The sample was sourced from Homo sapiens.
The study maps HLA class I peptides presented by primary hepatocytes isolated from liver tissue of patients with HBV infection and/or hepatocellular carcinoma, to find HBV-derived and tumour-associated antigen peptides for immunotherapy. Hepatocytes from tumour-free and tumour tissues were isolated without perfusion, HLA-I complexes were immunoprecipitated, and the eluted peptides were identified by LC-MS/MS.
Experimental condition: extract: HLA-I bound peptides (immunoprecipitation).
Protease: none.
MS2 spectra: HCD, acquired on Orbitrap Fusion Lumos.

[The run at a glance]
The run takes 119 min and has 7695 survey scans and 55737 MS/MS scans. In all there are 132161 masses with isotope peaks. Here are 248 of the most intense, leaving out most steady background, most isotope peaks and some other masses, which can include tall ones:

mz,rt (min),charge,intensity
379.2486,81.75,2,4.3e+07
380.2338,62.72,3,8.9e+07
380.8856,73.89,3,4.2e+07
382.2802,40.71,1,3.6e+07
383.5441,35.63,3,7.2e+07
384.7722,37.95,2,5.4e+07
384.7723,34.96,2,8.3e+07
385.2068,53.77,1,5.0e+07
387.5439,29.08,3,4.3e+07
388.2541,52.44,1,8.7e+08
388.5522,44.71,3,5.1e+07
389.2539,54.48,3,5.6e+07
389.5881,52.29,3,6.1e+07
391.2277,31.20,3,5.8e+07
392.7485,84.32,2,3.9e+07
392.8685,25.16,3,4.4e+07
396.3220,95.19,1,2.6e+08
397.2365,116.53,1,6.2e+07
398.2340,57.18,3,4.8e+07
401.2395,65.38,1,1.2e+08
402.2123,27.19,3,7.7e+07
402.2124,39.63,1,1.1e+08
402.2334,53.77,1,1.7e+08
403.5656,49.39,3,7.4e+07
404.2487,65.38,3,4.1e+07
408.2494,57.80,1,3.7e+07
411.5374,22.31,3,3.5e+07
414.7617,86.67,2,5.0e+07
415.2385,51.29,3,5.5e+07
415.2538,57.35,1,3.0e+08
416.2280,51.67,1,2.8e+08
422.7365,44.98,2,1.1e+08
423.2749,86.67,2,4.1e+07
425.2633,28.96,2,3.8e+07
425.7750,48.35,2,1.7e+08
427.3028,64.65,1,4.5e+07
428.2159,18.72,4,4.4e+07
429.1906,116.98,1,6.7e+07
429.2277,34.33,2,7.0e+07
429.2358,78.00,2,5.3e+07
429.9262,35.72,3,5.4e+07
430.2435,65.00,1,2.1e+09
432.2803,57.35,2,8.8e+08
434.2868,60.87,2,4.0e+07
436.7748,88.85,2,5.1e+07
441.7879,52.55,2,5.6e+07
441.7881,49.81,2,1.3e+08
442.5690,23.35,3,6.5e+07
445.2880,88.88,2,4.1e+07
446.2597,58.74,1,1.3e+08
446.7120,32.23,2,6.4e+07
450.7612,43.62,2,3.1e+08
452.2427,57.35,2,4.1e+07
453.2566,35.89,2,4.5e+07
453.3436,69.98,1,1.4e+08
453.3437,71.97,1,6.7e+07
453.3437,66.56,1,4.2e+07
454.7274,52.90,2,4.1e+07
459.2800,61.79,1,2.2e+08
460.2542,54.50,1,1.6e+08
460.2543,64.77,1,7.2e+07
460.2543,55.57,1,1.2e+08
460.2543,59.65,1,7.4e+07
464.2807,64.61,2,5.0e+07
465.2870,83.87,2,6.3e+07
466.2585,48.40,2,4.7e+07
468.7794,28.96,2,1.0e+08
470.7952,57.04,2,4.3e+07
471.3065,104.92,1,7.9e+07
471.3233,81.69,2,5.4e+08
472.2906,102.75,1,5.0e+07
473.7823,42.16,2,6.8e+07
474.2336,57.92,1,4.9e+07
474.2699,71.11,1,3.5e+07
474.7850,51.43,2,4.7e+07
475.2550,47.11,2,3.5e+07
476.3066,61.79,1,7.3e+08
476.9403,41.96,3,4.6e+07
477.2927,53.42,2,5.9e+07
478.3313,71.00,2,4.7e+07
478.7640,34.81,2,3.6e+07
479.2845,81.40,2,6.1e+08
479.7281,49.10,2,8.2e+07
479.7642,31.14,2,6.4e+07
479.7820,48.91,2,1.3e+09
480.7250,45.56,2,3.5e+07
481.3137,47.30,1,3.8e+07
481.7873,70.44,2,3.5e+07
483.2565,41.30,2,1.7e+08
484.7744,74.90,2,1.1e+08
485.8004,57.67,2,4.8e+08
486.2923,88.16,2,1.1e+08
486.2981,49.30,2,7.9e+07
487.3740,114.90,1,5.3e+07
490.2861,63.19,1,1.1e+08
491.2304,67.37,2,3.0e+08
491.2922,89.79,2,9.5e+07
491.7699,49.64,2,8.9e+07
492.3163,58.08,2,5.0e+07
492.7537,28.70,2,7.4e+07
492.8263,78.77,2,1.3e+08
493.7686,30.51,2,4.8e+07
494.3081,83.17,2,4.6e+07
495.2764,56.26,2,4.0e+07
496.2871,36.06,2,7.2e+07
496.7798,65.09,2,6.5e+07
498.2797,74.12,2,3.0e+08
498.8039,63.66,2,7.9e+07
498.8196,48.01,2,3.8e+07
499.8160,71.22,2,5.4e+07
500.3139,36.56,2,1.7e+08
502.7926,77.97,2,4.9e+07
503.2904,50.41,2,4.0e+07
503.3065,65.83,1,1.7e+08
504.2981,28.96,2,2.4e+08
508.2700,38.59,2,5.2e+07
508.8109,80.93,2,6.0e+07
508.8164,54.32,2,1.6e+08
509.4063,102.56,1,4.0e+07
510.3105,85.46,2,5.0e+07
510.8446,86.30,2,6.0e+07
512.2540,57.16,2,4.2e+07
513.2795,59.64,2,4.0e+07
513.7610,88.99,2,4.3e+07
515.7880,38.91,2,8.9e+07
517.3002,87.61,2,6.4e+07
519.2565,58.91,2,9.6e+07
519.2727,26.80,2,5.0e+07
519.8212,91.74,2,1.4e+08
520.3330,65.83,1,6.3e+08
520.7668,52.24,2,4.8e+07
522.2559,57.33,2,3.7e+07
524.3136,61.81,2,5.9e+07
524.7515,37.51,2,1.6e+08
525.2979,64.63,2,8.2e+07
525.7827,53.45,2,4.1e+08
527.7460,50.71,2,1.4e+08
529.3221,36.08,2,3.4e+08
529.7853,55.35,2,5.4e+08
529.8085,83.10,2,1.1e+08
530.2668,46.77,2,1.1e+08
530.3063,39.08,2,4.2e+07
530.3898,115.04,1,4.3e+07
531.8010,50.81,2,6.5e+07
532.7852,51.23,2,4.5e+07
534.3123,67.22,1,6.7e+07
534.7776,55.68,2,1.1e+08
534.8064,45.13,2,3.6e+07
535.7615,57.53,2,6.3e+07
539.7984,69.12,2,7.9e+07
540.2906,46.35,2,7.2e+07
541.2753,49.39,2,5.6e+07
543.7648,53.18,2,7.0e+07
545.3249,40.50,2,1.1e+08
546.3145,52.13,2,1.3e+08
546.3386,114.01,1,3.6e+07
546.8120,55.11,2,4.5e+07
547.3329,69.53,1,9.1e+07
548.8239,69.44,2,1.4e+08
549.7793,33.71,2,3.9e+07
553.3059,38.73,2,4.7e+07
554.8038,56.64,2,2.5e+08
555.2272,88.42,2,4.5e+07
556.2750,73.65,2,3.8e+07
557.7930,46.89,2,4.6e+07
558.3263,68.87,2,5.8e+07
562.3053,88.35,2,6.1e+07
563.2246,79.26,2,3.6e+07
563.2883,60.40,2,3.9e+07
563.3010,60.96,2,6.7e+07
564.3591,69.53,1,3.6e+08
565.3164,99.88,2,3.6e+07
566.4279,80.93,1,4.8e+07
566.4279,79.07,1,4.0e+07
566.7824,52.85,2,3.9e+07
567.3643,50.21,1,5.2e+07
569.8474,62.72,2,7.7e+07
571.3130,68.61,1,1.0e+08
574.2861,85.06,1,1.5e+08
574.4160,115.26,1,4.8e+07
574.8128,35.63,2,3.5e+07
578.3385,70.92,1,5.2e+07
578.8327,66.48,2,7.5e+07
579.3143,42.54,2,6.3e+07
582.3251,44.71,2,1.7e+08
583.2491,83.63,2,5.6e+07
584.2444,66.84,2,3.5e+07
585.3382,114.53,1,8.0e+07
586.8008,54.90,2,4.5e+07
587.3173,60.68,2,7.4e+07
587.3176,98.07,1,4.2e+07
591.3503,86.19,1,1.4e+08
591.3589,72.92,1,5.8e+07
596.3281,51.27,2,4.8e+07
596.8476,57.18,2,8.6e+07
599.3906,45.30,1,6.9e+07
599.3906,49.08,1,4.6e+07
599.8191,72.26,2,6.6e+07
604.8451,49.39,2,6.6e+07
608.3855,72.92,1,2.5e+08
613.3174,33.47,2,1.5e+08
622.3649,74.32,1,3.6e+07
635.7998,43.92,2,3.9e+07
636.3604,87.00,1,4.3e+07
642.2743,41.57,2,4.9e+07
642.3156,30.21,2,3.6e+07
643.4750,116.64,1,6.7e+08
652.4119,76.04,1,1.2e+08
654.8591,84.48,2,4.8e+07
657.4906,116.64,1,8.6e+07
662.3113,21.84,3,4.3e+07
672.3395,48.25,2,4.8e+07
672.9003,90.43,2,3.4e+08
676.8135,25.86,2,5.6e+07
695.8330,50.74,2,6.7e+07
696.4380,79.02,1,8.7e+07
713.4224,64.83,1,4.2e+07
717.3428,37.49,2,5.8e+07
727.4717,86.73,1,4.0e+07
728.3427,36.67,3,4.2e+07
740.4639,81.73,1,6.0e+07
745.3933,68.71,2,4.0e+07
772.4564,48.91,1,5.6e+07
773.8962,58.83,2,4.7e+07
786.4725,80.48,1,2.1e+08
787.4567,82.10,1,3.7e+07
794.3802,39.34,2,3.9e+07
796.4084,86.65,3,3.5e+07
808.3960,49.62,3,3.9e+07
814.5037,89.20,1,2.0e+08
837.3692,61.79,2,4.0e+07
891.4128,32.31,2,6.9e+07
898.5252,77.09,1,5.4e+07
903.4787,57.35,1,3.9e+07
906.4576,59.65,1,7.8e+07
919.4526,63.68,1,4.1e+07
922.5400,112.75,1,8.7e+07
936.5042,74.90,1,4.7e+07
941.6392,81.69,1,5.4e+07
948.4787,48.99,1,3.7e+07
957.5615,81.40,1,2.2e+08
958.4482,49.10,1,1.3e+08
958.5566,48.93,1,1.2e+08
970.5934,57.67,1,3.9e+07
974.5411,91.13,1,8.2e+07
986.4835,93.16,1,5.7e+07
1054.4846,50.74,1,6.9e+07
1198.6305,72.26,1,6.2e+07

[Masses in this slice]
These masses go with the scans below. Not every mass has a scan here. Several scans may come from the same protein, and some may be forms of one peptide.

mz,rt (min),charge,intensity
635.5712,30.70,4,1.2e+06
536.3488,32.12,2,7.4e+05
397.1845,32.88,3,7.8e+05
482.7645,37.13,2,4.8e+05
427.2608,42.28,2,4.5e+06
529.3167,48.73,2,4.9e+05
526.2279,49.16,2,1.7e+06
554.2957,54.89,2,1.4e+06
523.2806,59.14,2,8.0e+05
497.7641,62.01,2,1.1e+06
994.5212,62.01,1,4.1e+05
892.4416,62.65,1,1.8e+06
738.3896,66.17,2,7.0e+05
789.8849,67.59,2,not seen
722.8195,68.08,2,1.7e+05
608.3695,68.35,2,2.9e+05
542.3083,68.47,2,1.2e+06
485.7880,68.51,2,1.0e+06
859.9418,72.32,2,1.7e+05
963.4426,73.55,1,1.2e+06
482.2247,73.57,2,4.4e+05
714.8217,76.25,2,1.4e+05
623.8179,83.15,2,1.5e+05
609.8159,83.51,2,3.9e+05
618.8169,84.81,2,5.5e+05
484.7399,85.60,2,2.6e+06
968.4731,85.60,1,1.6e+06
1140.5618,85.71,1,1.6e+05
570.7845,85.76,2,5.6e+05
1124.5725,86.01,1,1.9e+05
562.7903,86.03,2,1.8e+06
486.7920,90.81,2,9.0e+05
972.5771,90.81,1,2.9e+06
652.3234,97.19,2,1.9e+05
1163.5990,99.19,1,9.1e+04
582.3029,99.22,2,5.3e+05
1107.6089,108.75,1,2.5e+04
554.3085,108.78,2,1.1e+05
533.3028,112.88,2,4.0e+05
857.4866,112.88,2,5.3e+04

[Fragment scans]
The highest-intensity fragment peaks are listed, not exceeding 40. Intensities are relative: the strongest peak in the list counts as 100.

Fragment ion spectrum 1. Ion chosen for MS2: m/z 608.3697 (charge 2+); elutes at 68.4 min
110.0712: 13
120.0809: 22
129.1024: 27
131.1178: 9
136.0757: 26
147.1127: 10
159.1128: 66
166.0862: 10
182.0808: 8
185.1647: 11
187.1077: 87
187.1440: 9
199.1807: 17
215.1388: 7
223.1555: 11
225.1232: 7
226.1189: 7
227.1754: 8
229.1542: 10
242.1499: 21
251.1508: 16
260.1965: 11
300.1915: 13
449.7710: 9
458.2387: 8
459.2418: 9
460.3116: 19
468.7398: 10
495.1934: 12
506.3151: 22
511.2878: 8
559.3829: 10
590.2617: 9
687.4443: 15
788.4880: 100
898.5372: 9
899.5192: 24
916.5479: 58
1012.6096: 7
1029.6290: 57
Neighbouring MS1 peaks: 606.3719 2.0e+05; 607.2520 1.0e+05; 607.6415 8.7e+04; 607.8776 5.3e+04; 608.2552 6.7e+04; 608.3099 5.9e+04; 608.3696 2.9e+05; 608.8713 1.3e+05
Hits: {"SVLQTQVSLLK": "almost certain"}
From: Golgin subfamily A member 4 (GOLGA4, Q13439)
What each peak is: 788.4880 is y7, 187.1077 is b2, 159.1128 is a2, 916.5479 is y8, 1029.6290 is y9, 129.1024 is y1-H2O, 899.5192 is y8-NH3, 506.3151 is y9-H2O++, 242.1499 is internal-LQ, 460.3116 is y4, 199.1807 is internal-LL-CO, 687.4443 is y6, 300.1915 is b3, 260.1965 is y2, 147.1127 is y1, 559.3829 is y5, 898.5372 is y8-H2O, 449.7710 is y8-H2O++, 227.1754 is internal-LL, 511.2878 is b5-H2O, 1012.6096 is y9-NH3

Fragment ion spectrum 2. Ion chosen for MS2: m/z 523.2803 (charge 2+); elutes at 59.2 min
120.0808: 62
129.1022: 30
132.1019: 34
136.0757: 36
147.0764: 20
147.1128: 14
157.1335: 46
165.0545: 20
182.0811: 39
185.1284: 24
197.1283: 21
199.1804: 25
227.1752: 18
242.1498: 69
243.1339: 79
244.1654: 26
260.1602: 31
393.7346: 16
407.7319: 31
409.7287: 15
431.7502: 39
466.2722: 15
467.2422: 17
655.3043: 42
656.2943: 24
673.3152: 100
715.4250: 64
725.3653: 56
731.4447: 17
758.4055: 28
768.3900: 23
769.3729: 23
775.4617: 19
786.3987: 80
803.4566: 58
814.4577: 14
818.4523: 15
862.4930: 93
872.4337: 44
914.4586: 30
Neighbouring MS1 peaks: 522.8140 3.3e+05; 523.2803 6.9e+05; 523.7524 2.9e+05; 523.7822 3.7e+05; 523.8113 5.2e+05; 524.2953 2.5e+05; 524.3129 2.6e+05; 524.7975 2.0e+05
Hits: {"KLDDNSIQL": "highly likely"}
From: Afadin (AFDN, P55196)
What each peak is: 673.3152 is b6, 786.3987 is b7, 243.1339 is y2-NH3, 242.1498 is y2-H2O, 655.3043 is b6-H2O, 132.1019 is y1, 260.1602 is y2, 914.4586 is b8, 758.4055 is a7, 656.2943 is b6-NH3, 768.3900 is b7-H2O, 769.3729 is b7-NH3

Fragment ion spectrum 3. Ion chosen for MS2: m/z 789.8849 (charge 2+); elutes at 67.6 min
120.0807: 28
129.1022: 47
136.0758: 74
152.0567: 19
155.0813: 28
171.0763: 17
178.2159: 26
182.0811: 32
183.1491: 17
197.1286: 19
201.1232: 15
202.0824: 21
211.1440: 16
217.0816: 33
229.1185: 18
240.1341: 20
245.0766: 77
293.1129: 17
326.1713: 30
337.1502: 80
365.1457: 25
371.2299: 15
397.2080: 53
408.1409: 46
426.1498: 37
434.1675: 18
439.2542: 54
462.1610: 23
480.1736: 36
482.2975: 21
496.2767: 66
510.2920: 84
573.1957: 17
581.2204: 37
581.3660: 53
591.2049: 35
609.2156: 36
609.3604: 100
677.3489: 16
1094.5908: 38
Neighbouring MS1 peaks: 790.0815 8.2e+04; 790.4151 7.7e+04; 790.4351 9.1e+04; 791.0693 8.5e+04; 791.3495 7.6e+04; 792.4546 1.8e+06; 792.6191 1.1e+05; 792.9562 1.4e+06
Hits: no reliable match

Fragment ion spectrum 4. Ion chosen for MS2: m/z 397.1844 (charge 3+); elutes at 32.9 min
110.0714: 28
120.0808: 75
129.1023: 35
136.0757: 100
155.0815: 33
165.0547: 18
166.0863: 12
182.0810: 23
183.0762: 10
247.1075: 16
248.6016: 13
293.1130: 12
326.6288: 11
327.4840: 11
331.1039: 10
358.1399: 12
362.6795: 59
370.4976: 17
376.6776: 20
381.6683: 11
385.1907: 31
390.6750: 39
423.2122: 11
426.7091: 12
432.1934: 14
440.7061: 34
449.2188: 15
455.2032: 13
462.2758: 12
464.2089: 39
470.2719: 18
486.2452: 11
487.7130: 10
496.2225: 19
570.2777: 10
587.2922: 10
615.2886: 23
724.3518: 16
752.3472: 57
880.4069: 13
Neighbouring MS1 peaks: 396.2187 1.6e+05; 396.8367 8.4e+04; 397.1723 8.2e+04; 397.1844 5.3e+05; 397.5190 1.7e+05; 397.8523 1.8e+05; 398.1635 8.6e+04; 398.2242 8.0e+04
Hits: {"HWNEGKQAGY": "more likely than not"}
From: Zinc finger homeobox protein 4 (ZFHX4, Q86UP3), if the peptide is right
What each peak is: 136.0757 is imm Y, 752.3472 is b6, 440.7061 is b7++, 110.0714 is imm H, 182.0810 is y1, 376.6776 is b6++, 496.2225 is b9-NH3++, 724.3518 is a6, 432.1934 is b7-NH3++, 880.4069 is b7

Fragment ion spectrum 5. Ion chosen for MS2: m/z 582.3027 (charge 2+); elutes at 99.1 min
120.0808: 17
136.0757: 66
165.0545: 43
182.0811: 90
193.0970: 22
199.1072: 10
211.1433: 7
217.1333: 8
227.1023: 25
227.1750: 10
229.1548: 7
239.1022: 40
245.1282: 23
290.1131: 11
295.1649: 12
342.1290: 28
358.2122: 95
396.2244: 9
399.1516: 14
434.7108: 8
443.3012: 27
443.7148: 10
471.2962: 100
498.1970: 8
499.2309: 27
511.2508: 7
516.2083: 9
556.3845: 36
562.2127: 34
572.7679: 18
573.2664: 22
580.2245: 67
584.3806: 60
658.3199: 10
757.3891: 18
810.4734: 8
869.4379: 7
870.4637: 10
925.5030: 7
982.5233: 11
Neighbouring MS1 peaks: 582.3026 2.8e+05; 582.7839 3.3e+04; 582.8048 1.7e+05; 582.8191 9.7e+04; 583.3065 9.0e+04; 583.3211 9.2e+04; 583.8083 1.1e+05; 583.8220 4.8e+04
Hits: {"LPFLLPEDGY": "almost certain"}
From: Afadin (AFDN, P55196)
What each peak is: 471.2962 is b4, 358.2122 is b3, 182.0811 is y1, 580.2245 is y5, 136.0757 is imm Y, 584.3806 is b5, 239.1022 is y2, 556.3845 is a5, 562.2127 is y5-H2O, 342.1290 is internal-PED, 443.3012 is a4, 227.1023 is internal-PE, 245.1282 is internal-PF, 120.0808 is imm F, 399.1516 is internal-PEDG, 982.5233 is b9, 199.1072 is internal-PE-CO, 227.1750 is internal-LL, 217.1333 is internal-PF-CO, 810.4734 is b7, 925.5030 is b8, 211.1433 is b2

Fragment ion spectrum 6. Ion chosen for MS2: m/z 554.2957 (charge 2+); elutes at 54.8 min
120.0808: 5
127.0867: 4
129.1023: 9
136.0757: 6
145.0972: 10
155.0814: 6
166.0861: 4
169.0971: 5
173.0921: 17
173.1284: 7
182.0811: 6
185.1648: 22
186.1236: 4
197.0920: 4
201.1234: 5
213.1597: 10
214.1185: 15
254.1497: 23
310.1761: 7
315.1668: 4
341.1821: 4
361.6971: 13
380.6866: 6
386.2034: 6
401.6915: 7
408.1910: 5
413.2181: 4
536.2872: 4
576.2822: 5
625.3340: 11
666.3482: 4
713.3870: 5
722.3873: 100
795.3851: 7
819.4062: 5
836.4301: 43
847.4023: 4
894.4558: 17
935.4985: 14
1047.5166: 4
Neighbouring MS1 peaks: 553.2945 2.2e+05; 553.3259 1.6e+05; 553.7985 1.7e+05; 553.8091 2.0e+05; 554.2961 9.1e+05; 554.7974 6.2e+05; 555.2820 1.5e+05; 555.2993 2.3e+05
Hits: {"ATVNPAPFYK": "almost certain"}
From: Mucin-6 (MUC6, Q6W4X9)
What each peak is: 722.3873 is y6, 836.4301 is y7, 254.1497 is b3-H2O, 173.0921 is b2, 214.1185 is internal-VN, 935.4985 is y8, 361.6971 is y6++, 625.3340 is y5, 145.0972 is a2, 129.1023 is y1-H2O, 310.1761 is y2, 173.1284 is internal-TV-CO, 136.0757 is imm Y, 386.2034 is b4, 155.0814 is b2-H2O, 819.4062 is y7-NH3, 576.2822 is internal-PAPFY, 408.1910 is internal-PFY, 169.0971 is internal-PA, 201.1234 is internal-TV, 120.0808 is imm F, 536.2872 is b6-H2O, 186.1236 is internal-VN-CO, 315.1668 is internal-TVN, 413.2181 is internal-PAPF

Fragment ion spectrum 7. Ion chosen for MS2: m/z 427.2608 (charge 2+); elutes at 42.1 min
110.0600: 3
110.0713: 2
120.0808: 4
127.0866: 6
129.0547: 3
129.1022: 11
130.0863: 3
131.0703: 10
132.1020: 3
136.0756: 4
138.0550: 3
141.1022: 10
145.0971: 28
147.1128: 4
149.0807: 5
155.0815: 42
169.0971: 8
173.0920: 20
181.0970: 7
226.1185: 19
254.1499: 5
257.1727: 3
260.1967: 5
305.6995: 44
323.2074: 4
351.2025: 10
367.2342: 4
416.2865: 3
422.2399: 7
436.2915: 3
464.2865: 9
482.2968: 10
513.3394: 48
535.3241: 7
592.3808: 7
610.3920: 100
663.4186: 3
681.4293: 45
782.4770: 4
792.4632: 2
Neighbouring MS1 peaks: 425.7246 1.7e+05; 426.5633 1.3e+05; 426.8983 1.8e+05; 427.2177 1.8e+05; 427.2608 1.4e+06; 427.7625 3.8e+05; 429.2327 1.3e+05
Hits: {"ATAPPGVLK": "almost certain"}
From: Ras-interacting protein 1 (RASIP1, Q5U651)
What each peak is: 610.3920 is y6, 513.3394 is y5, 681.4293 is y7, 305.6995 is y6++, 155.0815 is b2-H2O, 145.0971 is a2, 173.0920 is b2, 226.1185 is b3-H2O, 129.1022 is y1-H2O, 141.1022 is internal-AP-CO, 351.2025 is internal-PPGV, 464.2865 is internal-PPGVL, 169.0971 is internal-AP, 260.1967 is y2, 254.1499 is internal-PGV, 147.1128 is y1, 782.4770 is y8, 367.2342 is internal-PGVL, 416.2865 is y4, 257.1727 is y5++, 130.0863 is y1-NH3

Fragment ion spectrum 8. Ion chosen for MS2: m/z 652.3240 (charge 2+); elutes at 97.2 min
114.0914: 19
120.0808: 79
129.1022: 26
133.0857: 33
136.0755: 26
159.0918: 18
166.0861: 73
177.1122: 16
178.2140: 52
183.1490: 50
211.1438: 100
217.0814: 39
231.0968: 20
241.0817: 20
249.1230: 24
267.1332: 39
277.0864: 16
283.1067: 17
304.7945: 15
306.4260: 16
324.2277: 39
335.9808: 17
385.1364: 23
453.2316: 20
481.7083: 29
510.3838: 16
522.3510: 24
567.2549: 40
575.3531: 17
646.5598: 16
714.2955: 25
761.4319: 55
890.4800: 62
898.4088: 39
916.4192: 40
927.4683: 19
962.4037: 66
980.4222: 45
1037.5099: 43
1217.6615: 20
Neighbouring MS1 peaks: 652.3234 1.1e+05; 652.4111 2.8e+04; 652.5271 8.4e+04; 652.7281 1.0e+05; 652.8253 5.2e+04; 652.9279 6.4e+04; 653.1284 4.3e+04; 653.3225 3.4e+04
Hits: {"LPLPPGWEM[+15.9949]TF": "almost certain"}
From: WW domain-containing transcription regulator protein 1 (WWTR1, Q9GZV5)
What each peak is: 211.1438 is b2, 120.0808 is imm F, 166.0861 is y1, 962.4037 is y8-H2O, 890.4800 is b8, 761.4319 is b7, 183.1490 is a2, 980.4222 is y8, 1037.5099 is b9, 916.4192 is y8-CH4SO, 567.2549 is internal-PPGWE, 324.2277 is b3, 267.1332 is y2, 714.2955 is internal-PPGWEM[+15.9949], 249.1230 is y2-H2O, 159.0918 is imm W, 575.3531 is b6, 277.0864 is internal-EM[+15.9949]

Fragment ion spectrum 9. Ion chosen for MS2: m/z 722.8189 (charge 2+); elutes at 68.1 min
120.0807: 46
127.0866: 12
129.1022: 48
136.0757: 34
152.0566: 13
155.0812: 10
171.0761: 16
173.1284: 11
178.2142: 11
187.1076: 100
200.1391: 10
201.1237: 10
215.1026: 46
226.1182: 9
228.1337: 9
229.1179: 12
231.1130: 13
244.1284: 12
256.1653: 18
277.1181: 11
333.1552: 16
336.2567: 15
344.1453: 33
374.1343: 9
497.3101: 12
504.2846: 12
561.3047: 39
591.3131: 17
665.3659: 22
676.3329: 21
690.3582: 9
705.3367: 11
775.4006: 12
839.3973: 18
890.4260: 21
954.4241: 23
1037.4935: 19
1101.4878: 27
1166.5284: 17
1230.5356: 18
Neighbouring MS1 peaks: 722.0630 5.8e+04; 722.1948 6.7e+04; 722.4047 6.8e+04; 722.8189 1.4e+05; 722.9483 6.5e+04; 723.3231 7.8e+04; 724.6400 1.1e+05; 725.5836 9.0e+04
Hits: {"DVEFDYDGPLM[+15.9949]K": "almost certain"}
From: 4-aminobutyrate aminotransferase, mitochondrial (ABAT, P80404)
What each peak is: 187.1076 is a2, 129.1022 is y1-H2O, 215.1026 is b2, 120.0807 is imm F, 561.3047 is y5, 136.0757 is imm Y, 344.1453 is b3, 1101.4878 is y9, 954.4241 is y8, 676.3329 is y6, 890.4260 is y8-CH4SO, 1037.4935 is y9-CH4SO, 839.3973 is y7, 1230.5356 is y10, 1166.5284 is y10-CH4SO, 504.2846 is y4, 497.3101 is y5-CH4SO, 229.1179 is internal-VE, 127.0866 is internal-GP-CO, 775.4006 is y7-CH4SO, 277.1181 is y2-NH3, 201.1237 is internal-VE-CO, 155.0812 is internal-GP

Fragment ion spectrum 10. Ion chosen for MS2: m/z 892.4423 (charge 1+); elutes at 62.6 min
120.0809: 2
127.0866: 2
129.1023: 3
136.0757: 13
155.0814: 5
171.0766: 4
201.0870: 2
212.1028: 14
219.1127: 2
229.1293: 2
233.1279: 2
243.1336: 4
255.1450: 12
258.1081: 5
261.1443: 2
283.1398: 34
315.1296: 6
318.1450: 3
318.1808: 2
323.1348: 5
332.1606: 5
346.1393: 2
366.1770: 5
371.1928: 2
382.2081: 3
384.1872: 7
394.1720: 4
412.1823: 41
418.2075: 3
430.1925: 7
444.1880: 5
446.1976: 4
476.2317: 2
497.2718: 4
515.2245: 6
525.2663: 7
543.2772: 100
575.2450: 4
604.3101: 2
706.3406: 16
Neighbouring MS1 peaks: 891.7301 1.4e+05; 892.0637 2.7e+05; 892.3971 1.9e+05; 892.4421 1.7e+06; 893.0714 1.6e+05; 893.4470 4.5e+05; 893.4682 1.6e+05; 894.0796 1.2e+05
Hits: {"VSYPGGAEL": "highly likely"}
From: Mucin-6 (MUC6, Q6W4X9)
What each peak is: 543.2772 is y6, 412.1823 is internal-PGGAE, 283.1398 is internal-PGGA, 706.3406 is y7, 212.1028 is internal-PGG, 136.0757 is imm Y, 525.2663 is y6-H2O, 315.1296 is internal-GGAE, 258.1081 is internal-GAE, 243.1336 is y2-H2O, 318.1450 is internal-YPG, 261.1443 is y2, 371.1928 is y4-H2O

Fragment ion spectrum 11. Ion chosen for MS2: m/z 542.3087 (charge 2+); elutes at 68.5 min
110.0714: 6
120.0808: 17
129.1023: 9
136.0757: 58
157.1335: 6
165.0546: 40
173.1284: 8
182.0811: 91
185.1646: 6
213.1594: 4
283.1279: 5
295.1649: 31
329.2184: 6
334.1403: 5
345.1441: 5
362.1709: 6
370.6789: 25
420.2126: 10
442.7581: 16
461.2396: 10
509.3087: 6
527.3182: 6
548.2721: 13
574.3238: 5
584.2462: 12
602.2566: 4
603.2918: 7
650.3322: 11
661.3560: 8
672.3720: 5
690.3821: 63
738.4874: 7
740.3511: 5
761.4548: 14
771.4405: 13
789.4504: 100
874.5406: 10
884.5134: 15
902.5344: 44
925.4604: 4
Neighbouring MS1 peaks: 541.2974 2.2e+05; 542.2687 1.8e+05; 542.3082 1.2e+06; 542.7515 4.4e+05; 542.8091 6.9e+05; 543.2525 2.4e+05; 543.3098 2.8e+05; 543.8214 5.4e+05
Hits: {"KLSPTYVLY": "almost certain"}
From: Afadin (AFDN, P55196)
What each peak is: 789.4504 is b7, 182.0811 is y1, 690.3821 is b6, 136.0757 is imm Y, 902.5344 is b8, 295.1649 is y2, 761.4548 is a7, 771.4405 is b7-H2O, 461.2396 is internal-PTYV, 874.5406 is a8, 362.1709 is internal-PTY, 527.3182 is b5, 329.2184 is b3, 185.1646 is internal-VL-CO, 509.3087 is b5-H2O, 672.3720 is b6-H2O, 574.3238 is internal-PTYVL, 213.1594 is internal-VL

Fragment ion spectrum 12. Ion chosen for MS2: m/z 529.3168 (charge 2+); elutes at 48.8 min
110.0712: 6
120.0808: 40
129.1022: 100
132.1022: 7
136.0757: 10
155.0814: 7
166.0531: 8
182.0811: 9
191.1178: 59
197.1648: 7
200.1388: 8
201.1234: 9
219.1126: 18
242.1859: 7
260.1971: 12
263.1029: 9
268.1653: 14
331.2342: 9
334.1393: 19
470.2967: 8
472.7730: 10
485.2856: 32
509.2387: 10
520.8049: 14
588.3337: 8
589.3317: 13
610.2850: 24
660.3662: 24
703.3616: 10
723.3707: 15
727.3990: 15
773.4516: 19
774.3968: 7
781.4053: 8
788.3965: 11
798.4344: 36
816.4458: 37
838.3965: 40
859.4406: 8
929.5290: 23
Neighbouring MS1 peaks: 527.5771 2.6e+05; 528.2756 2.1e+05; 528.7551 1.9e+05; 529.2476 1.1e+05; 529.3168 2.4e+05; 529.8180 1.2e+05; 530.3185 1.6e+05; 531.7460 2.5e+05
Hits: {"KLLDQEAKL": "almost certain"}
From: Golgin subfamily A member 4 (GOLGA4, Q13439)
What each peak is: 816.4458 is y7, 798.4344 is b7, 929.5290 is y8, 727.3990 is b6, 520.8049 is parent-NH3++, 260.1971 is y2, 703.3616 is y6, 331.2342 is y3, 781.4053 is b7-NH3, 470.2967 is b4, 588.3337 is y5, 132.1022 is y1, 242.1859 is b2
Probably mixed in: AFDLTKTNM[+15.9949] (2+), giving 166.0531 is y1, 219.1126 is b2, 334.1393 is b3, 509.2387 is y4, 610.2850 is y5, 723.3707 is y6, 838.3965 is y7

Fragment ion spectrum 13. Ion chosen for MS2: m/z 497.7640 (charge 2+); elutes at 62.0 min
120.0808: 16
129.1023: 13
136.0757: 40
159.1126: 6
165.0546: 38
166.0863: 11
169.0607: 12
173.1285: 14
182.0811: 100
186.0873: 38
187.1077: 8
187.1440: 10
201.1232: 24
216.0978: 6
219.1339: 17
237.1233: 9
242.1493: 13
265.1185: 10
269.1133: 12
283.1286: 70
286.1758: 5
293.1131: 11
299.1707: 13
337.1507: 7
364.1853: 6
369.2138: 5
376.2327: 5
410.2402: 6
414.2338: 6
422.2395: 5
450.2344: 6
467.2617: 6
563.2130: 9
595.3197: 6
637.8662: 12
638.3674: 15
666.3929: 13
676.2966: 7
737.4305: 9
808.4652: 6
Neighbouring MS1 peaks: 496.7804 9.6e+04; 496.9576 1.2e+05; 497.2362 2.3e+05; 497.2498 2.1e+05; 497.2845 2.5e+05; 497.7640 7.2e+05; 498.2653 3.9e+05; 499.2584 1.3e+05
Hits: {"GQIQSVVTY": "almost certain"}
From: Integrin alpha-M (ITGAM, P11215)
What each peak is: 182.0811 is y1, 283.1286 is y2, 136.0757 is imm Y, 186.0873 is b2, 201.1232 is internal-VT, 173.1285 is internal-VT-CO, 299.1707 is b3, 242.1493 is internal-QI, 169.0607 is b2-NH3, 265.1185 is y2-H2O, 187.1077 is internal-SV, 159.1126 is internal-SV-CO, 364.1853 is y3-H2O, 595.3197 is b6-H2O, 216.0978 is internal-QS, 414.2338 is internal-QSVV, 286.1758 is internal-SVV

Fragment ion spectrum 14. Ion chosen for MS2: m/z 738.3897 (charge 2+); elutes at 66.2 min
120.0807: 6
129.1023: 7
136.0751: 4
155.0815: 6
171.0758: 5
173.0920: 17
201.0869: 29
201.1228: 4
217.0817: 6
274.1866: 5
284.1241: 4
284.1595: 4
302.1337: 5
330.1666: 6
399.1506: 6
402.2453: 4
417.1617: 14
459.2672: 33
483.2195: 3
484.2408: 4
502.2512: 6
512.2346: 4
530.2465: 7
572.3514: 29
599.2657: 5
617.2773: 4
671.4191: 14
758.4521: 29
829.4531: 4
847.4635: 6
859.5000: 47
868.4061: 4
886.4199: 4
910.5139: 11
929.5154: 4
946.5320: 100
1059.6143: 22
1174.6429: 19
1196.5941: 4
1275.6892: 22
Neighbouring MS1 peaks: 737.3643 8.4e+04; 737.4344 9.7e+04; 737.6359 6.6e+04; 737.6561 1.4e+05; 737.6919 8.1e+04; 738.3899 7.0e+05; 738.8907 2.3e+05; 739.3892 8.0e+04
Hits: {"AETDLSTSVLGQRV": "almost certain"}
From: 2-Hydroxyacid oxidase 1 (HAO1, Q9UJM8)
What each peak is: 946.5320 is y9, 859.5000 is y8, 459.2672 is y4, 572.3514 is y5, 201.0869 is b2, 758.4521 is y7, 1059.6143 is y10, 1275.6892 is y12, 1174.6429 is y11, 173.0920 is a2, 671.4191 is y6, 417.1617 is b4, 530.2465 is b5, 217.0817 is internal-TD, 399.1506 is b4-H2O, 330.1666 is internal-TDL, 502.2512 is a5, 302.1337 is b3, 599.2657 is b6-H2O, 274.1866 is y2, 512.2346 is b5-H2O, 886.4199 is b9-H2O, 201.1228 is internal-LS, 617.2773 is b6, 402.2453 is y3, 284.1241 is b3-H2O

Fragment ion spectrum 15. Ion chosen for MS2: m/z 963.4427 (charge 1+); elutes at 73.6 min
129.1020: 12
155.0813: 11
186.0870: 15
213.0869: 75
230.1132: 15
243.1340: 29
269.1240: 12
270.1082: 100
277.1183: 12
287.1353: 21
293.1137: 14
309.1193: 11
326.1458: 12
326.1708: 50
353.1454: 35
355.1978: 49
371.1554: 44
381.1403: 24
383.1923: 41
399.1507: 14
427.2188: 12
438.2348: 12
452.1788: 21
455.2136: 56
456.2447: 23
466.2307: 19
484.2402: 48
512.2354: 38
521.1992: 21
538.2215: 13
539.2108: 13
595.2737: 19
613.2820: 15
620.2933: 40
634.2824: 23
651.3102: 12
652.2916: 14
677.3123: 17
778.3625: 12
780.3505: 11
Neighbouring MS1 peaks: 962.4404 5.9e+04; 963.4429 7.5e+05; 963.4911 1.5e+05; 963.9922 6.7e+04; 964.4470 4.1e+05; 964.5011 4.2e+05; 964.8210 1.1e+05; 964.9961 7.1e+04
Hits: {"NATGPDLEF": "highly likely"}
From: WD repeat-containing protein 47 (WDR47, O94967)
What each peak is: 620.2933 is y5, 287.1353 is b3, 677.3123 is y6, 186.0870 is b2, 652.2916 is b7-NH3, 539.2108 is b6-NH3, 538.2215 is b6-H2O, 277.1183 is y2-H2O, 651.3102 is b7-H2O, 778.3625 is y7, 326.1458 is b4-H2O, 780.3505 is b8-H2O

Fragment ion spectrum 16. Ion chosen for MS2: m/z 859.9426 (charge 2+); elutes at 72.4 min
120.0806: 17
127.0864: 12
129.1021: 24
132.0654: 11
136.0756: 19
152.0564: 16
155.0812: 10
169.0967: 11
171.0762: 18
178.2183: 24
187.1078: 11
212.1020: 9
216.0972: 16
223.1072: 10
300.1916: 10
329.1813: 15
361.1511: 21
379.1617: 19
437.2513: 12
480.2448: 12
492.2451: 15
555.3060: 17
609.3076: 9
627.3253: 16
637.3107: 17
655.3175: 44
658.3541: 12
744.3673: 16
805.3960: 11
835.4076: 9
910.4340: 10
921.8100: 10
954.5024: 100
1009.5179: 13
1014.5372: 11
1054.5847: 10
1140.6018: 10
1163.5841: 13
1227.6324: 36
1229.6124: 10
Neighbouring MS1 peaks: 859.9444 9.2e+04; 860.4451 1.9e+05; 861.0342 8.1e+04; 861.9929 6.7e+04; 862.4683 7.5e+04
Hits: {"YSQISSVPIGYSHPAL": "highly likely"}
From: 4-aminobutyrate aminotransferase, mitochondrial (ABAT, P80404)
What each peak is: 954.5024 is y9, 655.3175 is internal-PIGYSH, 1227.6324 is y12, 361.1511 is b3-H2O, 136.0756 is imm Y, 379.1617 is b3, 744.3673 is y7, 216.0972 is internal-SQ, 492.2451 is b4, 329.1813 is internal-SQI, 437.2513 is y4, 169.0967 is internal-PA, 187.1078 is internal-SV, 300.1916 is y3, 1140.6018 is y11, 223.1072 is a2

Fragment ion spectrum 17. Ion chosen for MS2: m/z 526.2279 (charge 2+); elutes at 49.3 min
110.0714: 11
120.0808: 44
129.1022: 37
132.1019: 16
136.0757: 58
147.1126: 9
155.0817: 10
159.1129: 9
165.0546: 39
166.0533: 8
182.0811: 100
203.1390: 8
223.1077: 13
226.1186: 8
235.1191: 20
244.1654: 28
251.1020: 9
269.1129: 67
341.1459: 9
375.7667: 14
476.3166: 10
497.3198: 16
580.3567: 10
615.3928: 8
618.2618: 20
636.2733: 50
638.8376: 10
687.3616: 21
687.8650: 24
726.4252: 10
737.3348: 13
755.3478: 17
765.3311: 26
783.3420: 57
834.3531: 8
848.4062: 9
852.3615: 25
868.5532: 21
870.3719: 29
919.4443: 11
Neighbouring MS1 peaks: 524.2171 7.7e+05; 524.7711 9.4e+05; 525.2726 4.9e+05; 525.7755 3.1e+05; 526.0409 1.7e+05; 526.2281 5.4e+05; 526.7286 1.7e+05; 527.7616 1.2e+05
Hits: {"HPQDSAFSY": "almost certain"}
From: GTPase-activating protein and VPS9 domain-containing protein 1 (GAPVD1, Q14C86)
What each peak is: 182.0811 is y1, 269.1129 is y2, 136.0757 is imm Y, 783.3420 is b7, 636.2733 is b6, 120.0808 is imm F, 870.3719 is b8, 765.3311 is b7-H2O, 852.3615 is b8-H2O, 235.1191 is b2, 618.2618 is b6-H2O, 755.3478 is a7, 110.0714 is imm H, 251.1020 is y2-H2O, 341.1459 is internal-PQD, 226.1186 is internal-PQ

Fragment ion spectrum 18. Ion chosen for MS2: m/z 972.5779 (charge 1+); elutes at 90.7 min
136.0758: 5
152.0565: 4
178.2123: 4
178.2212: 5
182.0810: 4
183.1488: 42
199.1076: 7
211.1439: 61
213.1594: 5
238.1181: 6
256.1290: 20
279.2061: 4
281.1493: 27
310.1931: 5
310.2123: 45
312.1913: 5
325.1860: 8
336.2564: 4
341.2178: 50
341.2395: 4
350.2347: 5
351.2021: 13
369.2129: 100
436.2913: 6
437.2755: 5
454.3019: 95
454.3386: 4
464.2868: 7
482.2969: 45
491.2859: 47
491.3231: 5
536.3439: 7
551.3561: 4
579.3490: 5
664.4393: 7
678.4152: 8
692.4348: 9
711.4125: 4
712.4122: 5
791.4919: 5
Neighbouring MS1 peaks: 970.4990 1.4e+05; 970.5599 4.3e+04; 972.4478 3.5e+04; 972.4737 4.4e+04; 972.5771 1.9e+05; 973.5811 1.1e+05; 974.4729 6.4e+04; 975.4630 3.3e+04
Hits: {"LPTGIPIVY": "almost certain"}
From: Phosphoglycerate mutase 2 (PGAM2, P15259) (or a close relative)
What each peak is: 369.2129 is b4, 454.3019 is a5, 211.1439 is b2, 341.2178 is a4, 491.2859 is y4, 482.2969 is b5, 310.2123 is internal-PIV, 183.1488 is a2, 281.1493 is y2, 256.1290 is internal-PTG, 351.2021 is b4-H2O, 692.4348 is b7, 199.1076 is internal-PT, 464.2868 is b5-H2O, 664.4393 is a7, 238.1181 is internal-PTG-H2O, 579.3490 is b6, 213.1594 is internal-IV, 312.1913 is b3, 136.0758 is imm Y, 182.0810 is y1, 551.3561 is a6

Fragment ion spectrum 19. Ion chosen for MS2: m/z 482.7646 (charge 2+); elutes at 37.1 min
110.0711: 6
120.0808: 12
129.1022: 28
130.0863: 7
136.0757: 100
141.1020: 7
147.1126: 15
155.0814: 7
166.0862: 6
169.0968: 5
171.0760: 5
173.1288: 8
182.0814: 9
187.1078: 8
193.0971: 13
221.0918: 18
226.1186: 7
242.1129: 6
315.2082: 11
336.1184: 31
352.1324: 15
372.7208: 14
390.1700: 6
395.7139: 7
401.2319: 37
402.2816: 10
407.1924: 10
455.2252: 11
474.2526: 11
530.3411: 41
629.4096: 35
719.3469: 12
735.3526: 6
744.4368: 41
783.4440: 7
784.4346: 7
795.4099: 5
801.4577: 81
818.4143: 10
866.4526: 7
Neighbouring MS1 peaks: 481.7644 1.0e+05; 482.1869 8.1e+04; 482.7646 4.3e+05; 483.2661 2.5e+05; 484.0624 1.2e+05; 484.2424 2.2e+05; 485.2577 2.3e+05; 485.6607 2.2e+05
Hits: {"YGDVQRVK": "almost certain"}
From: Polypyrimidine tract-binding protein 1 (PTBP1, P26599) (or a close relative)
What each peak is: 136.0757 is imm Y, 801.4577 is y7, 530.3411 is y4, 744.4368 is y6, 401.2319 is y7++, 629.4096 is y5, 336.1184 is b3, 129.1022 is y1-H2O, 221.0918 is b2, 147.1126 is y1, 372.7208 is y6++, 193.0971 is a2, 719.3469 is b6, 315.2082 is y5++, 474.2526 is parent-NH3++, 818.4143 is b7, 402.2816 is y3, 130.0863 is y1-NH3, 784.4346 is y7-NH3, 783.4440 is y7-H2O

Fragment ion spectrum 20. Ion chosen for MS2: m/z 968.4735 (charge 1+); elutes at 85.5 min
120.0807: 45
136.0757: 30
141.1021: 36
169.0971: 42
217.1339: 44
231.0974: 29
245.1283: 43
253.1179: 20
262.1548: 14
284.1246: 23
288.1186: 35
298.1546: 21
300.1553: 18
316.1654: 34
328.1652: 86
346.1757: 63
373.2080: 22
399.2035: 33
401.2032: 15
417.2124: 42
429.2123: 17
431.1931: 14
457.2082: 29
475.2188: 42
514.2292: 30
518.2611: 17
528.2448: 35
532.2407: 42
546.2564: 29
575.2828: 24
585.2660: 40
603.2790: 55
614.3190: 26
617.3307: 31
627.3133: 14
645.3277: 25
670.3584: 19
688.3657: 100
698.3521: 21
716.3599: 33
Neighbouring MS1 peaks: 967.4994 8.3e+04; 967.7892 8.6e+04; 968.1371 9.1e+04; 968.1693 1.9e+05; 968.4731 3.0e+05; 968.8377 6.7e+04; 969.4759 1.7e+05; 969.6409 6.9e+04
Hits: {"APFTEGISF": "almost certain"}
From: Apolipoprotein L2 (APOL2, Q9BQE5)
What each peak is: 688.3657 is a7, 328.1652 is internal-PFT-H2O, 346.1757 is internal-PFT, 603.2790 is b6, 120.0807 is imm F, 417.2124 is b4, 532.2407 is internal-PFTEG, 169.0971 is b2, 475.2188 is internal-PFTE, 585.2660 is b6-H2O, 141.1021 is a2, 288.1186 is internal-TEG, 528.2448 is b5-H2O, 316.1654 is b3, 716.3599 is b7, 399.2035 is b4-H2O, 546.2564 is b5, 645.3277 is internal-PFTEGI, 575.2828 is a6, 698.3521 is b7-H2O, 253.1179 is y2, 300.1553 is internal-EGI, 518.2611 is a5, 401.2032 is internal-TEGI

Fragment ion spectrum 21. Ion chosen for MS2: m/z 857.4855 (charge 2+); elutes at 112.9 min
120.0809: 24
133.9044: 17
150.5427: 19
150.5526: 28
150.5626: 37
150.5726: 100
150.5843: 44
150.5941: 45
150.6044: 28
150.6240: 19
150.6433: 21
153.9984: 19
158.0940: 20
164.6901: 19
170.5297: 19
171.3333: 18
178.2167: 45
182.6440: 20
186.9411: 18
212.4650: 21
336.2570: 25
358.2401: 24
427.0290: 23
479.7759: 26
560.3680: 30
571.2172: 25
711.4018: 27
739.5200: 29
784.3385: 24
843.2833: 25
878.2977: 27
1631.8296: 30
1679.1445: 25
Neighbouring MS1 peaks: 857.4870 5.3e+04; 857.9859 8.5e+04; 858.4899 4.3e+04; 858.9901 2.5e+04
Hits: no reliable match

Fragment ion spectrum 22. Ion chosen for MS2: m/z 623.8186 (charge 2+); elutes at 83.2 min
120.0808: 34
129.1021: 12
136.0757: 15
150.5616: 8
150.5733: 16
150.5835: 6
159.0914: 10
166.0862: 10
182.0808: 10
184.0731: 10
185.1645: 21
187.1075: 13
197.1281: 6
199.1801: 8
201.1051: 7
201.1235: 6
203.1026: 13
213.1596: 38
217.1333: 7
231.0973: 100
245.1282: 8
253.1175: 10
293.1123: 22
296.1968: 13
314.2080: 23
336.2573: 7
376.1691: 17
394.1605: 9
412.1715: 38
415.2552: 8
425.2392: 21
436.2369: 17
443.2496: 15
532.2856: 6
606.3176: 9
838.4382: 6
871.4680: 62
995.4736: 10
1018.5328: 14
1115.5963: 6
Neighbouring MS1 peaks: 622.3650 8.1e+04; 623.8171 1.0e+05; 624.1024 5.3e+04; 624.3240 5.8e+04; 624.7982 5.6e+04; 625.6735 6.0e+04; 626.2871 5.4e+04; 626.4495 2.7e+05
Hits: {"MPFPELPRPY": "almost certain"}
From: MAPK-interacting and spindle-stabilizing protein-like (MAPK1IP1L, Q8NDC0)
What each peak is: 871.4680 is y7, 120.0808 is imm F, 436.2369 is y7++, 376.1691 is b3, 136.0757 is imm Y, 1018.5328 is y8, 182.0808 is y1, 201.1051 is a2, 532.2856 is y4, 1115.5963 is y9

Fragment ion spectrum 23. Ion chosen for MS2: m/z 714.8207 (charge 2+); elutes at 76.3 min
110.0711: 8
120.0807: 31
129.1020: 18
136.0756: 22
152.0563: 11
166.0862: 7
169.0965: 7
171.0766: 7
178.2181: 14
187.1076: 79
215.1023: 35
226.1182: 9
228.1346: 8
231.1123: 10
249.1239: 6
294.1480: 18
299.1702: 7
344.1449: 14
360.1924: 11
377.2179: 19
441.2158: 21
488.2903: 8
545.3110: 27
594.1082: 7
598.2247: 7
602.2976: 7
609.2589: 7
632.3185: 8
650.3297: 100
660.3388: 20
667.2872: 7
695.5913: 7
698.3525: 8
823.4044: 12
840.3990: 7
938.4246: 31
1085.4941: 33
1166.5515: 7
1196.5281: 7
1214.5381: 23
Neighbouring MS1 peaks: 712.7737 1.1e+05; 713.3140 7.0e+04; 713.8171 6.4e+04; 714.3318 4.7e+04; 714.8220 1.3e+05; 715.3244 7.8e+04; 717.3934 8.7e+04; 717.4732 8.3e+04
Relative to scan 9, the neutral mass is about 16.00 Da lighter. Recurring here: scan 9's b2 and b3. Moved by the same mass: scan 9's y4 to 488.2903, y5 to 545.3110, y6 to 660.3388, y7 to 823.4044, y8 to 938.4246.
Hits: {"DVEFDYDGPLMK": "almost certain"}
From: 4-aminobutyrate aminotransferase, mitochondrial (ABAT, P80404)
What each peak is: 187.1076 is a2, 215.1023 is b2, 1085.4941 is y9, 938.4246 is y8, 120.0807 is imm F, 545.3110 is y5, 1214.5381 is y10, 136.0756 is imm Y, 660.3388 is y6, 129.1020 is y1-H2O, 344.1449 is b3, 823.4044 is y7, 488.2903 is y4, 1196.5281 is y10-H2O

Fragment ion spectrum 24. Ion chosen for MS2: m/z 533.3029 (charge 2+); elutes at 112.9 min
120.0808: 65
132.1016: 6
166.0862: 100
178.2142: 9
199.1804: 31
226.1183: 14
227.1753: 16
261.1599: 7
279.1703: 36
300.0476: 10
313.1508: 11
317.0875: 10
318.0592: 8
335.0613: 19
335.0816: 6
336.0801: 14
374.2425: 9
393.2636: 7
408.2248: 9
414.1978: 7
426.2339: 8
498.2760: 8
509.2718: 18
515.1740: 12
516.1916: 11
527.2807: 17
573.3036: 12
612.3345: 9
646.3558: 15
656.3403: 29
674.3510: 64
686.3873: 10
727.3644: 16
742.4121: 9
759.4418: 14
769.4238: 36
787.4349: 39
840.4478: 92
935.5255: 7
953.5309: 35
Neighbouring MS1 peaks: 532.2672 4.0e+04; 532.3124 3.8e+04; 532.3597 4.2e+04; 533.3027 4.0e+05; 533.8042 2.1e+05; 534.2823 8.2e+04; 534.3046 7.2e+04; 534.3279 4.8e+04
Hits: {"TPQSLFILF": "almost certain"}
From: Polypyrimidine tract-binding protein 1 (PTBP1, P26599)
What each peak is: 166.0862 is y1, 120.0808 is imm F, 674.3510 is b6, 787.4349 is b7, 279.1703 is y2, 769.4238 is b7-H2O, 199.1804 is internal-IL-CO, 656.3403 is b6-H2O, 509.2718 is b5-H2O, 527.2807 is b5, 227.1753 is internal-IL, 646.3558 is a6, 226.1183 is internal-PQ, 759.4418 is a7, 573.3036 is internal-PQSLF, 313.1508 is internal-PQS, 686.3873 is internal-PQSLFI, 374.2425 is y3-H2O, 426.2339 is internal-PQSL, 261.1599 is y2-H2O, 414.1978 is b4

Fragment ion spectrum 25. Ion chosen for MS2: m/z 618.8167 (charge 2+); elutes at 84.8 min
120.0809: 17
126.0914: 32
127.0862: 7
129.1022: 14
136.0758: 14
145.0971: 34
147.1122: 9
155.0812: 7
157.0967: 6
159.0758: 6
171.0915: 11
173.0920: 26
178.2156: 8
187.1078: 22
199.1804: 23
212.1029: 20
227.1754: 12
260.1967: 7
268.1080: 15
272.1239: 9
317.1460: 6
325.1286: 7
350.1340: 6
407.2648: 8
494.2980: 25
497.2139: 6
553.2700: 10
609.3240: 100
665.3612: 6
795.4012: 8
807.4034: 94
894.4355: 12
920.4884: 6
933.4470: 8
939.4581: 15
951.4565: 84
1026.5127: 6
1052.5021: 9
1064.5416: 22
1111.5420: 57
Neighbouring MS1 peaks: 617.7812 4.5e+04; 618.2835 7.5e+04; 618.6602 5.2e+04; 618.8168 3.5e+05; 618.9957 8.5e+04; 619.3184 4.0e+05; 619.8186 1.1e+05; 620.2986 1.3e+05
Hits: not identified

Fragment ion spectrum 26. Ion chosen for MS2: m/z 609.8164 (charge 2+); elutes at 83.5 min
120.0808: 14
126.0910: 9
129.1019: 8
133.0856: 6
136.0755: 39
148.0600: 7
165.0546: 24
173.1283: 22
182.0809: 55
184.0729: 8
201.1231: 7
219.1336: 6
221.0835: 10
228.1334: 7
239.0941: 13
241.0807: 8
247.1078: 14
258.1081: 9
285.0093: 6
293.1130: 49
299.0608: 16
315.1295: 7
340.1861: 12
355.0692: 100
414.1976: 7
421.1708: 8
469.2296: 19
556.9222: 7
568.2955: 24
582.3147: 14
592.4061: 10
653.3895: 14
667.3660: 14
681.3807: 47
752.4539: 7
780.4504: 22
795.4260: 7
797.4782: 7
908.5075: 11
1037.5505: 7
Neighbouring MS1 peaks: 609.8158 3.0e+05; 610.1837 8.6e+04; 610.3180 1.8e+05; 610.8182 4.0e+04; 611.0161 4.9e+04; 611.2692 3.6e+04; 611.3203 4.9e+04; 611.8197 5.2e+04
Hits: {"LPLEEVVQEY": "highly likely"}
From: E3 ubiquitin-protein ligase TRIM52 (TRIM52, Q96A61)
What each peak is: 182.0809 is y1, 293.1130 is y2-H2O, 681.3807 is b6, 136.0755 is imm Y, 568.2955 is internal-PLEEV, 780.4504 is b7, 469.2296 is internal-PLEE, 653.3895 is a6, 667.3660 is internal-PLEEVV, 582.3147 is b5, 340.1861 is internal-PLE, 908.5075 is b8, 421.1708 is y3-H2O, 752.4539 is a7, 1037.5505 is b9

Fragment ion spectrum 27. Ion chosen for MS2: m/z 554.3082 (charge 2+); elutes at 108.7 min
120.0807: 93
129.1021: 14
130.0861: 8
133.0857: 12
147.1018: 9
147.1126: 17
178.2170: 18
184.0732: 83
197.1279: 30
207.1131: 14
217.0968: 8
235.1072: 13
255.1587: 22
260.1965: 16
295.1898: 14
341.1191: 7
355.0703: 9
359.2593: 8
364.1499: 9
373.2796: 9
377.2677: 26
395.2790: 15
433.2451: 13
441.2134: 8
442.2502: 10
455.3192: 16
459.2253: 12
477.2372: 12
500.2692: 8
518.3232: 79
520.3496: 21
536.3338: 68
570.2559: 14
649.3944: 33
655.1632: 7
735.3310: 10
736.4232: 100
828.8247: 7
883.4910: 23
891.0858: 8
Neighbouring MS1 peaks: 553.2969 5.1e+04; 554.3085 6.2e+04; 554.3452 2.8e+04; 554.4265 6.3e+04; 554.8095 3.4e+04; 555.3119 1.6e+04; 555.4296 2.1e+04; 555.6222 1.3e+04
Hits: {"[-17.0265]-QIFSEFLLK": "almost certain"}
From: Dual E2 ubiquitin-conjugating enzyme/E3 ubiquitin-protein ligase BIRC6 (BIRC6, Q9NR09)
What each peak is: 736.4232 is y6, 120.0807 is imm F, 649.3944 is y5, 197.1279 is a2, 883.4910 is y7, 520.3496 is y4, 147.1126 is y1, 260.1965 is y2, 570.2559 is b5-H2O, 207.1131 is b2-H2O, 129.1021 is y1-H2O, 235.1072 is internal-FS, 433.2451 is y7-H2O++, 477.2372 is internal-IFSE, 459.2253 is b4, 735.3310 is b6, 442.2502 is y7++, 364.1499 is internal-FSE, 373.2796 is y3, 130.0861 is y1-NH3, 217.0968 is internal-FS-H2O, 441.2134 is b4-H2O

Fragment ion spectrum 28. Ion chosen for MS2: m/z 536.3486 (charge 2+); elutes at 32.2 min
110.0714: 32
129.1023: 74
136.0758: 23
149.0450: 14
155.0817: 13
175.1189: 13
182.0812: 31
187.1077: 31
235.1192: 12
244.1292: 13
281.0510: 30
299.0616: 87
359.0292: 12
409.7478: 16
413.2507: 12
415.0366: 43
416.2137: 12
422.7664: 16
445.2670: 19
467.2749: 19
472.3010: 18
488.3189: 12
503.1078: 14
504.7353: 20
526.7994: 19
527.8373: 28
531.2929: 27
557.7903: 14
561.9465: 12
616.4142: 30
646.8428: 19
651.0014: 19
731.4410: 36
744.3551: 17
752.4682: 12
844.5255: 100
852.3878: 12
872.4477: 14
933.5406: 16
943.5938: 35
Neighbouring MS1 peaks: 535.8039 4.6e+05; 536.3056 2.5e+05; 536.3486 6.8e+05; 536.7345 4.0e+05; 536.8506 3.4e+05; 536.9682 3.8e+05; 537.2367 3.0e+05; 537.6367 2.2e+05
Hits: {"KVIDKTLVR": "almost certain"}
From: 2-Hydroxyacid oxidase 1 (HAO1, Q9UJM8)
What each peak is: 844.5255 is y7, 731.4410 is y6, 943.5938 is y8, 616.4142 is y5, 527.8373 is parent-NH3++, 472.3010 is y8++, 422.7664 is y7++, 175.1189 is y1, 488.3189 is y4

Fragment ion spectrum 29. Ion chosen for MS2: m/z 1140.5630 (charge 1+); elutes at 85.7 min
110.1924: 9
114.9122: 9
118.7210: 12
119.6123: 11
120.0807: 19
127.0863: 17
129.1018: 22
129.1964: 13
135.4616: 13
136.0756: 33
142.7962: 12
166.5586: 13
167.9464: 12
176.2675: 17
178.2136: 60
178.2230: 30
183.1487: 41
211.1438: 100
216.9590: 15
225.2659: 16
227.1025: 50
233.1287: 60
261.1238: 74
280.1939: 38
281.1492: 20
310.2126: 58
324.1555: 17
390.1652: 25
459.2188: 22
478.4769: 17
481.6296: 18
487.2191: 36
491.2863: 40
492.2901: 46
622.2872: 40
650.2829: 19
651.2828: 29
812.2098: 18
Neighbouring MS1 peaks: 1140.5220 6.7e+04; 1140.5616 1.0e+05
Hits: {"YPEPYPLVY": "almost certain"}
From: Zinc finger and BTB domain-containing protein 4 (ZBTB4, Q9P1Z0)
What each peak is: 261.1238 is b2, 233.1287 is a2, 310.2126 is internal-PLV, 491.2863 is y4, 622.2872 is a5, 487.2191 is b4, 136.0756 is imm Y, 390.1652 is b3, 281.1492 is y2, 650.2829 is b5, 324.1555 is internal-PEP

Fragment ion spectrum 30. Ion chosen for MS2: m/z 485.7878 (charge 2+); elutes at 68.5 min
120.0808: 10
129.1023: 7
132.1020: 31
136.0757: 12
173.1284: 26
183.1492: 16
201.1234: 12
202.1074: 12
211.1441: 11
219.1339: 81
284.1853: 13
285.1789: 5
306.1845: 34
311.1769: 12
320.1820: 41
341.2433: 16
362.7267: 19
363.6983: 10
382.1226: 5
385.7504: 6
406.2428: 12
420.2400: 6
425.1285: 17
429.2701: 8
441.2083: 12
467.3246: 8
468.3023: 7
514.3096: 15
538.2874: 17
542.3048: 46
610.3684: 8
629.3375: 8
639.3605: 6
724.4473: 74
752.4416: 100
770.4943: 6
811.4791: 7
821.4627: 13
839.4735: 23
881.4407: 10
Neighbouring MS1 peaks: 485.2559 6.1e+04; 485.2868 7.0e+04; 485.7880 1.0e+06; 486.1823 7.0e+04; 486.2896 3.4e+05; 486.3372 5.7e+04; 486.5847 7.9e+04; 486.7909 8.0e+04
Hits: {"GQRSLPISL": "almost certain"}
From: Integrin alpha-M (ITGAM, P11215)
What each peak is: 752.4416 is b7, 219.1339 is y2, 724.4473 is a7, 542.3048 is b5, 320.1820 is b6++, 132.1020 is y1, 839.4735 is b8, 183.1492 is internal-LP-CO, 514.3096 is a5, 821.4627 is b8-H2O, 311.1769 is b6-H2O++, 201.1234 is y2-H2O, 211.1441 is internal-LP, 429.2701 is y4, 811.4791 is a8, 639.3605 is b6, 420.2400 is b8++

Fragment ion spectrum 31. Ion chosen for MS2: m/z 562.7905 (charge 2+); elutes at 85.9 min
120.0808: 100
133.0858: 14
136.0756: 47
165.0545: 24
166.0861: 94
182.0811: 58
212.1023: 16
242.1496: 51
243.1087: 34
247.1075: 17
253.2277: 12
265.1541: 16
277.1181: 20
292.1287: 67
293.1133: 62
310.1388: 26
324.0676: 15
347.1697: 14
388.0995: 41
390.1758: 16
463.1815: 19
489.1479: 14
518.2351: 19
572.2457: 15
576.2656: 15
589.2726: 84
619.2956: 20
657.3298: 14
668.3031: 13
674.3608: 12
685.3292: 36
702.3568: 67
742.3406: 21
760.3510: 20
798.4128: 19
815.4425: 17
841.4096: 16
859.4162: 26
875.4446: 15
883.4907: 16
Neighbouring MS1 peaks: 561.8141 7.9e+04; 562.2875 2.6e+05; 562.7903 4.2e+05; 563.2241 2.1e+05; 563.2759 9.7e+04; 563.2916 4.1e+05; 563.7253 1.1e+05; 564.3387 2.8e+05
Hits: {"NQFQALLQY": "almost certain"}
From: Polypyrimidine tract-binding protein 1 (PTBP1, P26599) (or a close relative)
What each peak is: 120.0808 is imm F, 589.2726 is b5, 292.1287 is y2-H2O, 702.3568 is b6, 293.1133 is y2-NH3, 182.0811 is y1, 242.1496 is internal-LQ, 136.0756 is imm Y, 685.3292 is b6-NH3, 243.1087 is b2, 310.1388 is y2, 798.4128 is b7-NH3, 518.2351 is b4, 815.4425 is b7, 390.1758 is b3, 572.2457 is b5-NH3, 347.1697 is internal-FQA, 674.3608 is a6

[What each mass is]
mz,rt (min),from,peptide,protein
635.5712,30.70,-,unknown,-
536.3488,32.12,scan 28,KVIDKTLVR,HAO1
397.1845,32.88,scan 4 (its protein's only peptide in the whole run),HWNEGKQAGY (uncertain),"ZFHX4, if the peptide is right (rests on one peptide)"
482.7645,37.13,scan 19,YGDVQRVK,PTBP1 (or a close relative)
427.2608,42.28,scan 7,ATAPPGVLK,RASIP1
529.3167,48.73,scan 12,KLLDQEAKL,GOLGA4
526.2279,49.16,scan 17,HPQDSAFSY,GAPVD1
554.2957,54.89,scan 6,ATVNPAPFYK,MUC6
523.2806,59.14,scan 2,KLDDNSIQL,AFDN
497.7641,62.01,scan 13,GQIQSVVTY,ITGAM
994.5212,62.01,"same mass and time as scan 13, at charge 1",GQIQSVVTY,ITGAM
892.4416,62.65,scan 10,VSYPGGAEL,MUC6
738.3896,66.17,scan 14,AETDLSTSVLGQRV,HAO1
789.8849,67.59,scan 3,unknown,-
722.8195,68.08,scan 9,DVEFDYDGPLM[+15.9949]K,ABAT
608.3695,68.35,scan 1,SVLQTQVSLLK,GOLGA4
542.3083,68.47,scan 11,KLSPTYVLY,AFDN
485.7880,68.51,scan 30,GQRSLPISL,ITGAM
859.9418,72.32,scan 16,YSQISSVPIGYSHPAL,ABAT
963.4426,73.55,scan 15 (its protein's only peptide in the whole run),NATGPDLEF,WDR47 (rests on one peptide)
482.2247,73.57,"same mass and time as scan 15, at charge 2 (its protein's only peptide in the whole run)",NATGPDLEF,WDR47 (rests on one peptide)
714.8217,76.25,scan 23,DVEFDYDGPLMK,ABAT
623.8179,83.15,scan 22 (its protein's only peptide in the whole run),MPFPELPRPY,MAPK1IP1L (rests on one peptide)
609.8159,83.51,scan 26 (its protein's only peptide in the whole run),LPLEEVVQEY,TRIM52 (rests on one peptide)
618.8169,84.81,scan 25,unknown,-
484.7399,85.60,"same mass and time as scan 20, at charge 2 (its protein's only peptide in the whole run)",APFTEGISF,APOL2 (rests on one peptide)
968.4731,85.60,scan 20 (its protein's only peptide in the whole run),APFTEGISF,APOL2 (rests on one peptide)
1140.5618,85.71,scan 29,YPEPYPLVY,ZBTB4
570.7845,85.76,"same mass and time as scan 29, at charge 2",YPEPYPLVY,ZBTB4
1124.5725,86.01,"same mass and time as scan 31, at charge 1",NQFQALLQY,PTBP1 (or a close relative)
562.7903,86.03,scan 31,NQFQALLQY,PTBP1 (or a close relative)
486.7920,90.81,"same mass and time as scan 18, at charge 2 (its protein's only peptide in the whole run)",LPTGIPIVY,PGAM2 (or a close relative) (rests on one peptide)
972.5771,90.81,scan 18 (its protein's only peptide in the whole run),LPTGIPIVY,PGAM2 (or a close relative) (rests on one peptide)
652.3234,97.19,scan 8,LPLPPGWEM[+15.9949]TF,WWTR1
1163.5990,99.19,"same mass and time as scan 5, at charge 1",LPFLLPEDGY,AFDN
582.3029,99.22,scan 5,LPFLLPEDGY,AFDN
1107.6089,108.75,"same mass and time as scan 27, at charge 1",[-17.0265]-QIFSEFLLK,BIRC6
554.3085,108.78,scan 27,[-17.0265]-QIFSEFLLK,BIRC6
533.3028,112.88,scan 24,TPQSLFILF,PTBP1
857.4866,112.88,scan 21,unknown,-

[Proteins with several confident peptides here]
- Scans 1 and 12: 2 peptides of Golgin subfamily A member 4 (GOLGA4, Q13439). These scans cover residues 222-232 and 973-981 of its 2230 residues.
- Scans 2, 5 and 11: 3 peptides of Afadin (AFDN, P55196). These scans cover residues 432-440, 631-639 and 931-940 of its 1824 residues.
- Scans 6 and 10: 2 peptides of Mucin-6 (MUC6, Q6W4X9). These scans cover residues 607-616 and 834-842 of its 2439 residues.
- Scans 9, 16 and 23: 2 peptides of 4-aminobutyrate aminotransferase, mitochondrial (ABAT, P80404). These scans cover residues 36-47 and 97-112 of its 500 residues.
- Scans 13 and 30: 2 peptides of Integrin alpha-M (ITGAM, P11215). These scans cover residues 668-676 and 961-969 of its 1152 residues.
- Scans 14 and 28: 2 peptides of 2-Hydroxyacid oxidase 1 (HAO1, Q9UJM8). These scans cover residues 58-71 and 353-361 of its 370 residues.
- Scans 19, 24 and 31: 3 peptides of Polypyrimidine tract-binding protein 1 (PTBP1, P26599). These scans cover residues 220-228, 376-384 and 387-394 of its 557 residues. 2 of the peptides could also come from a close relative.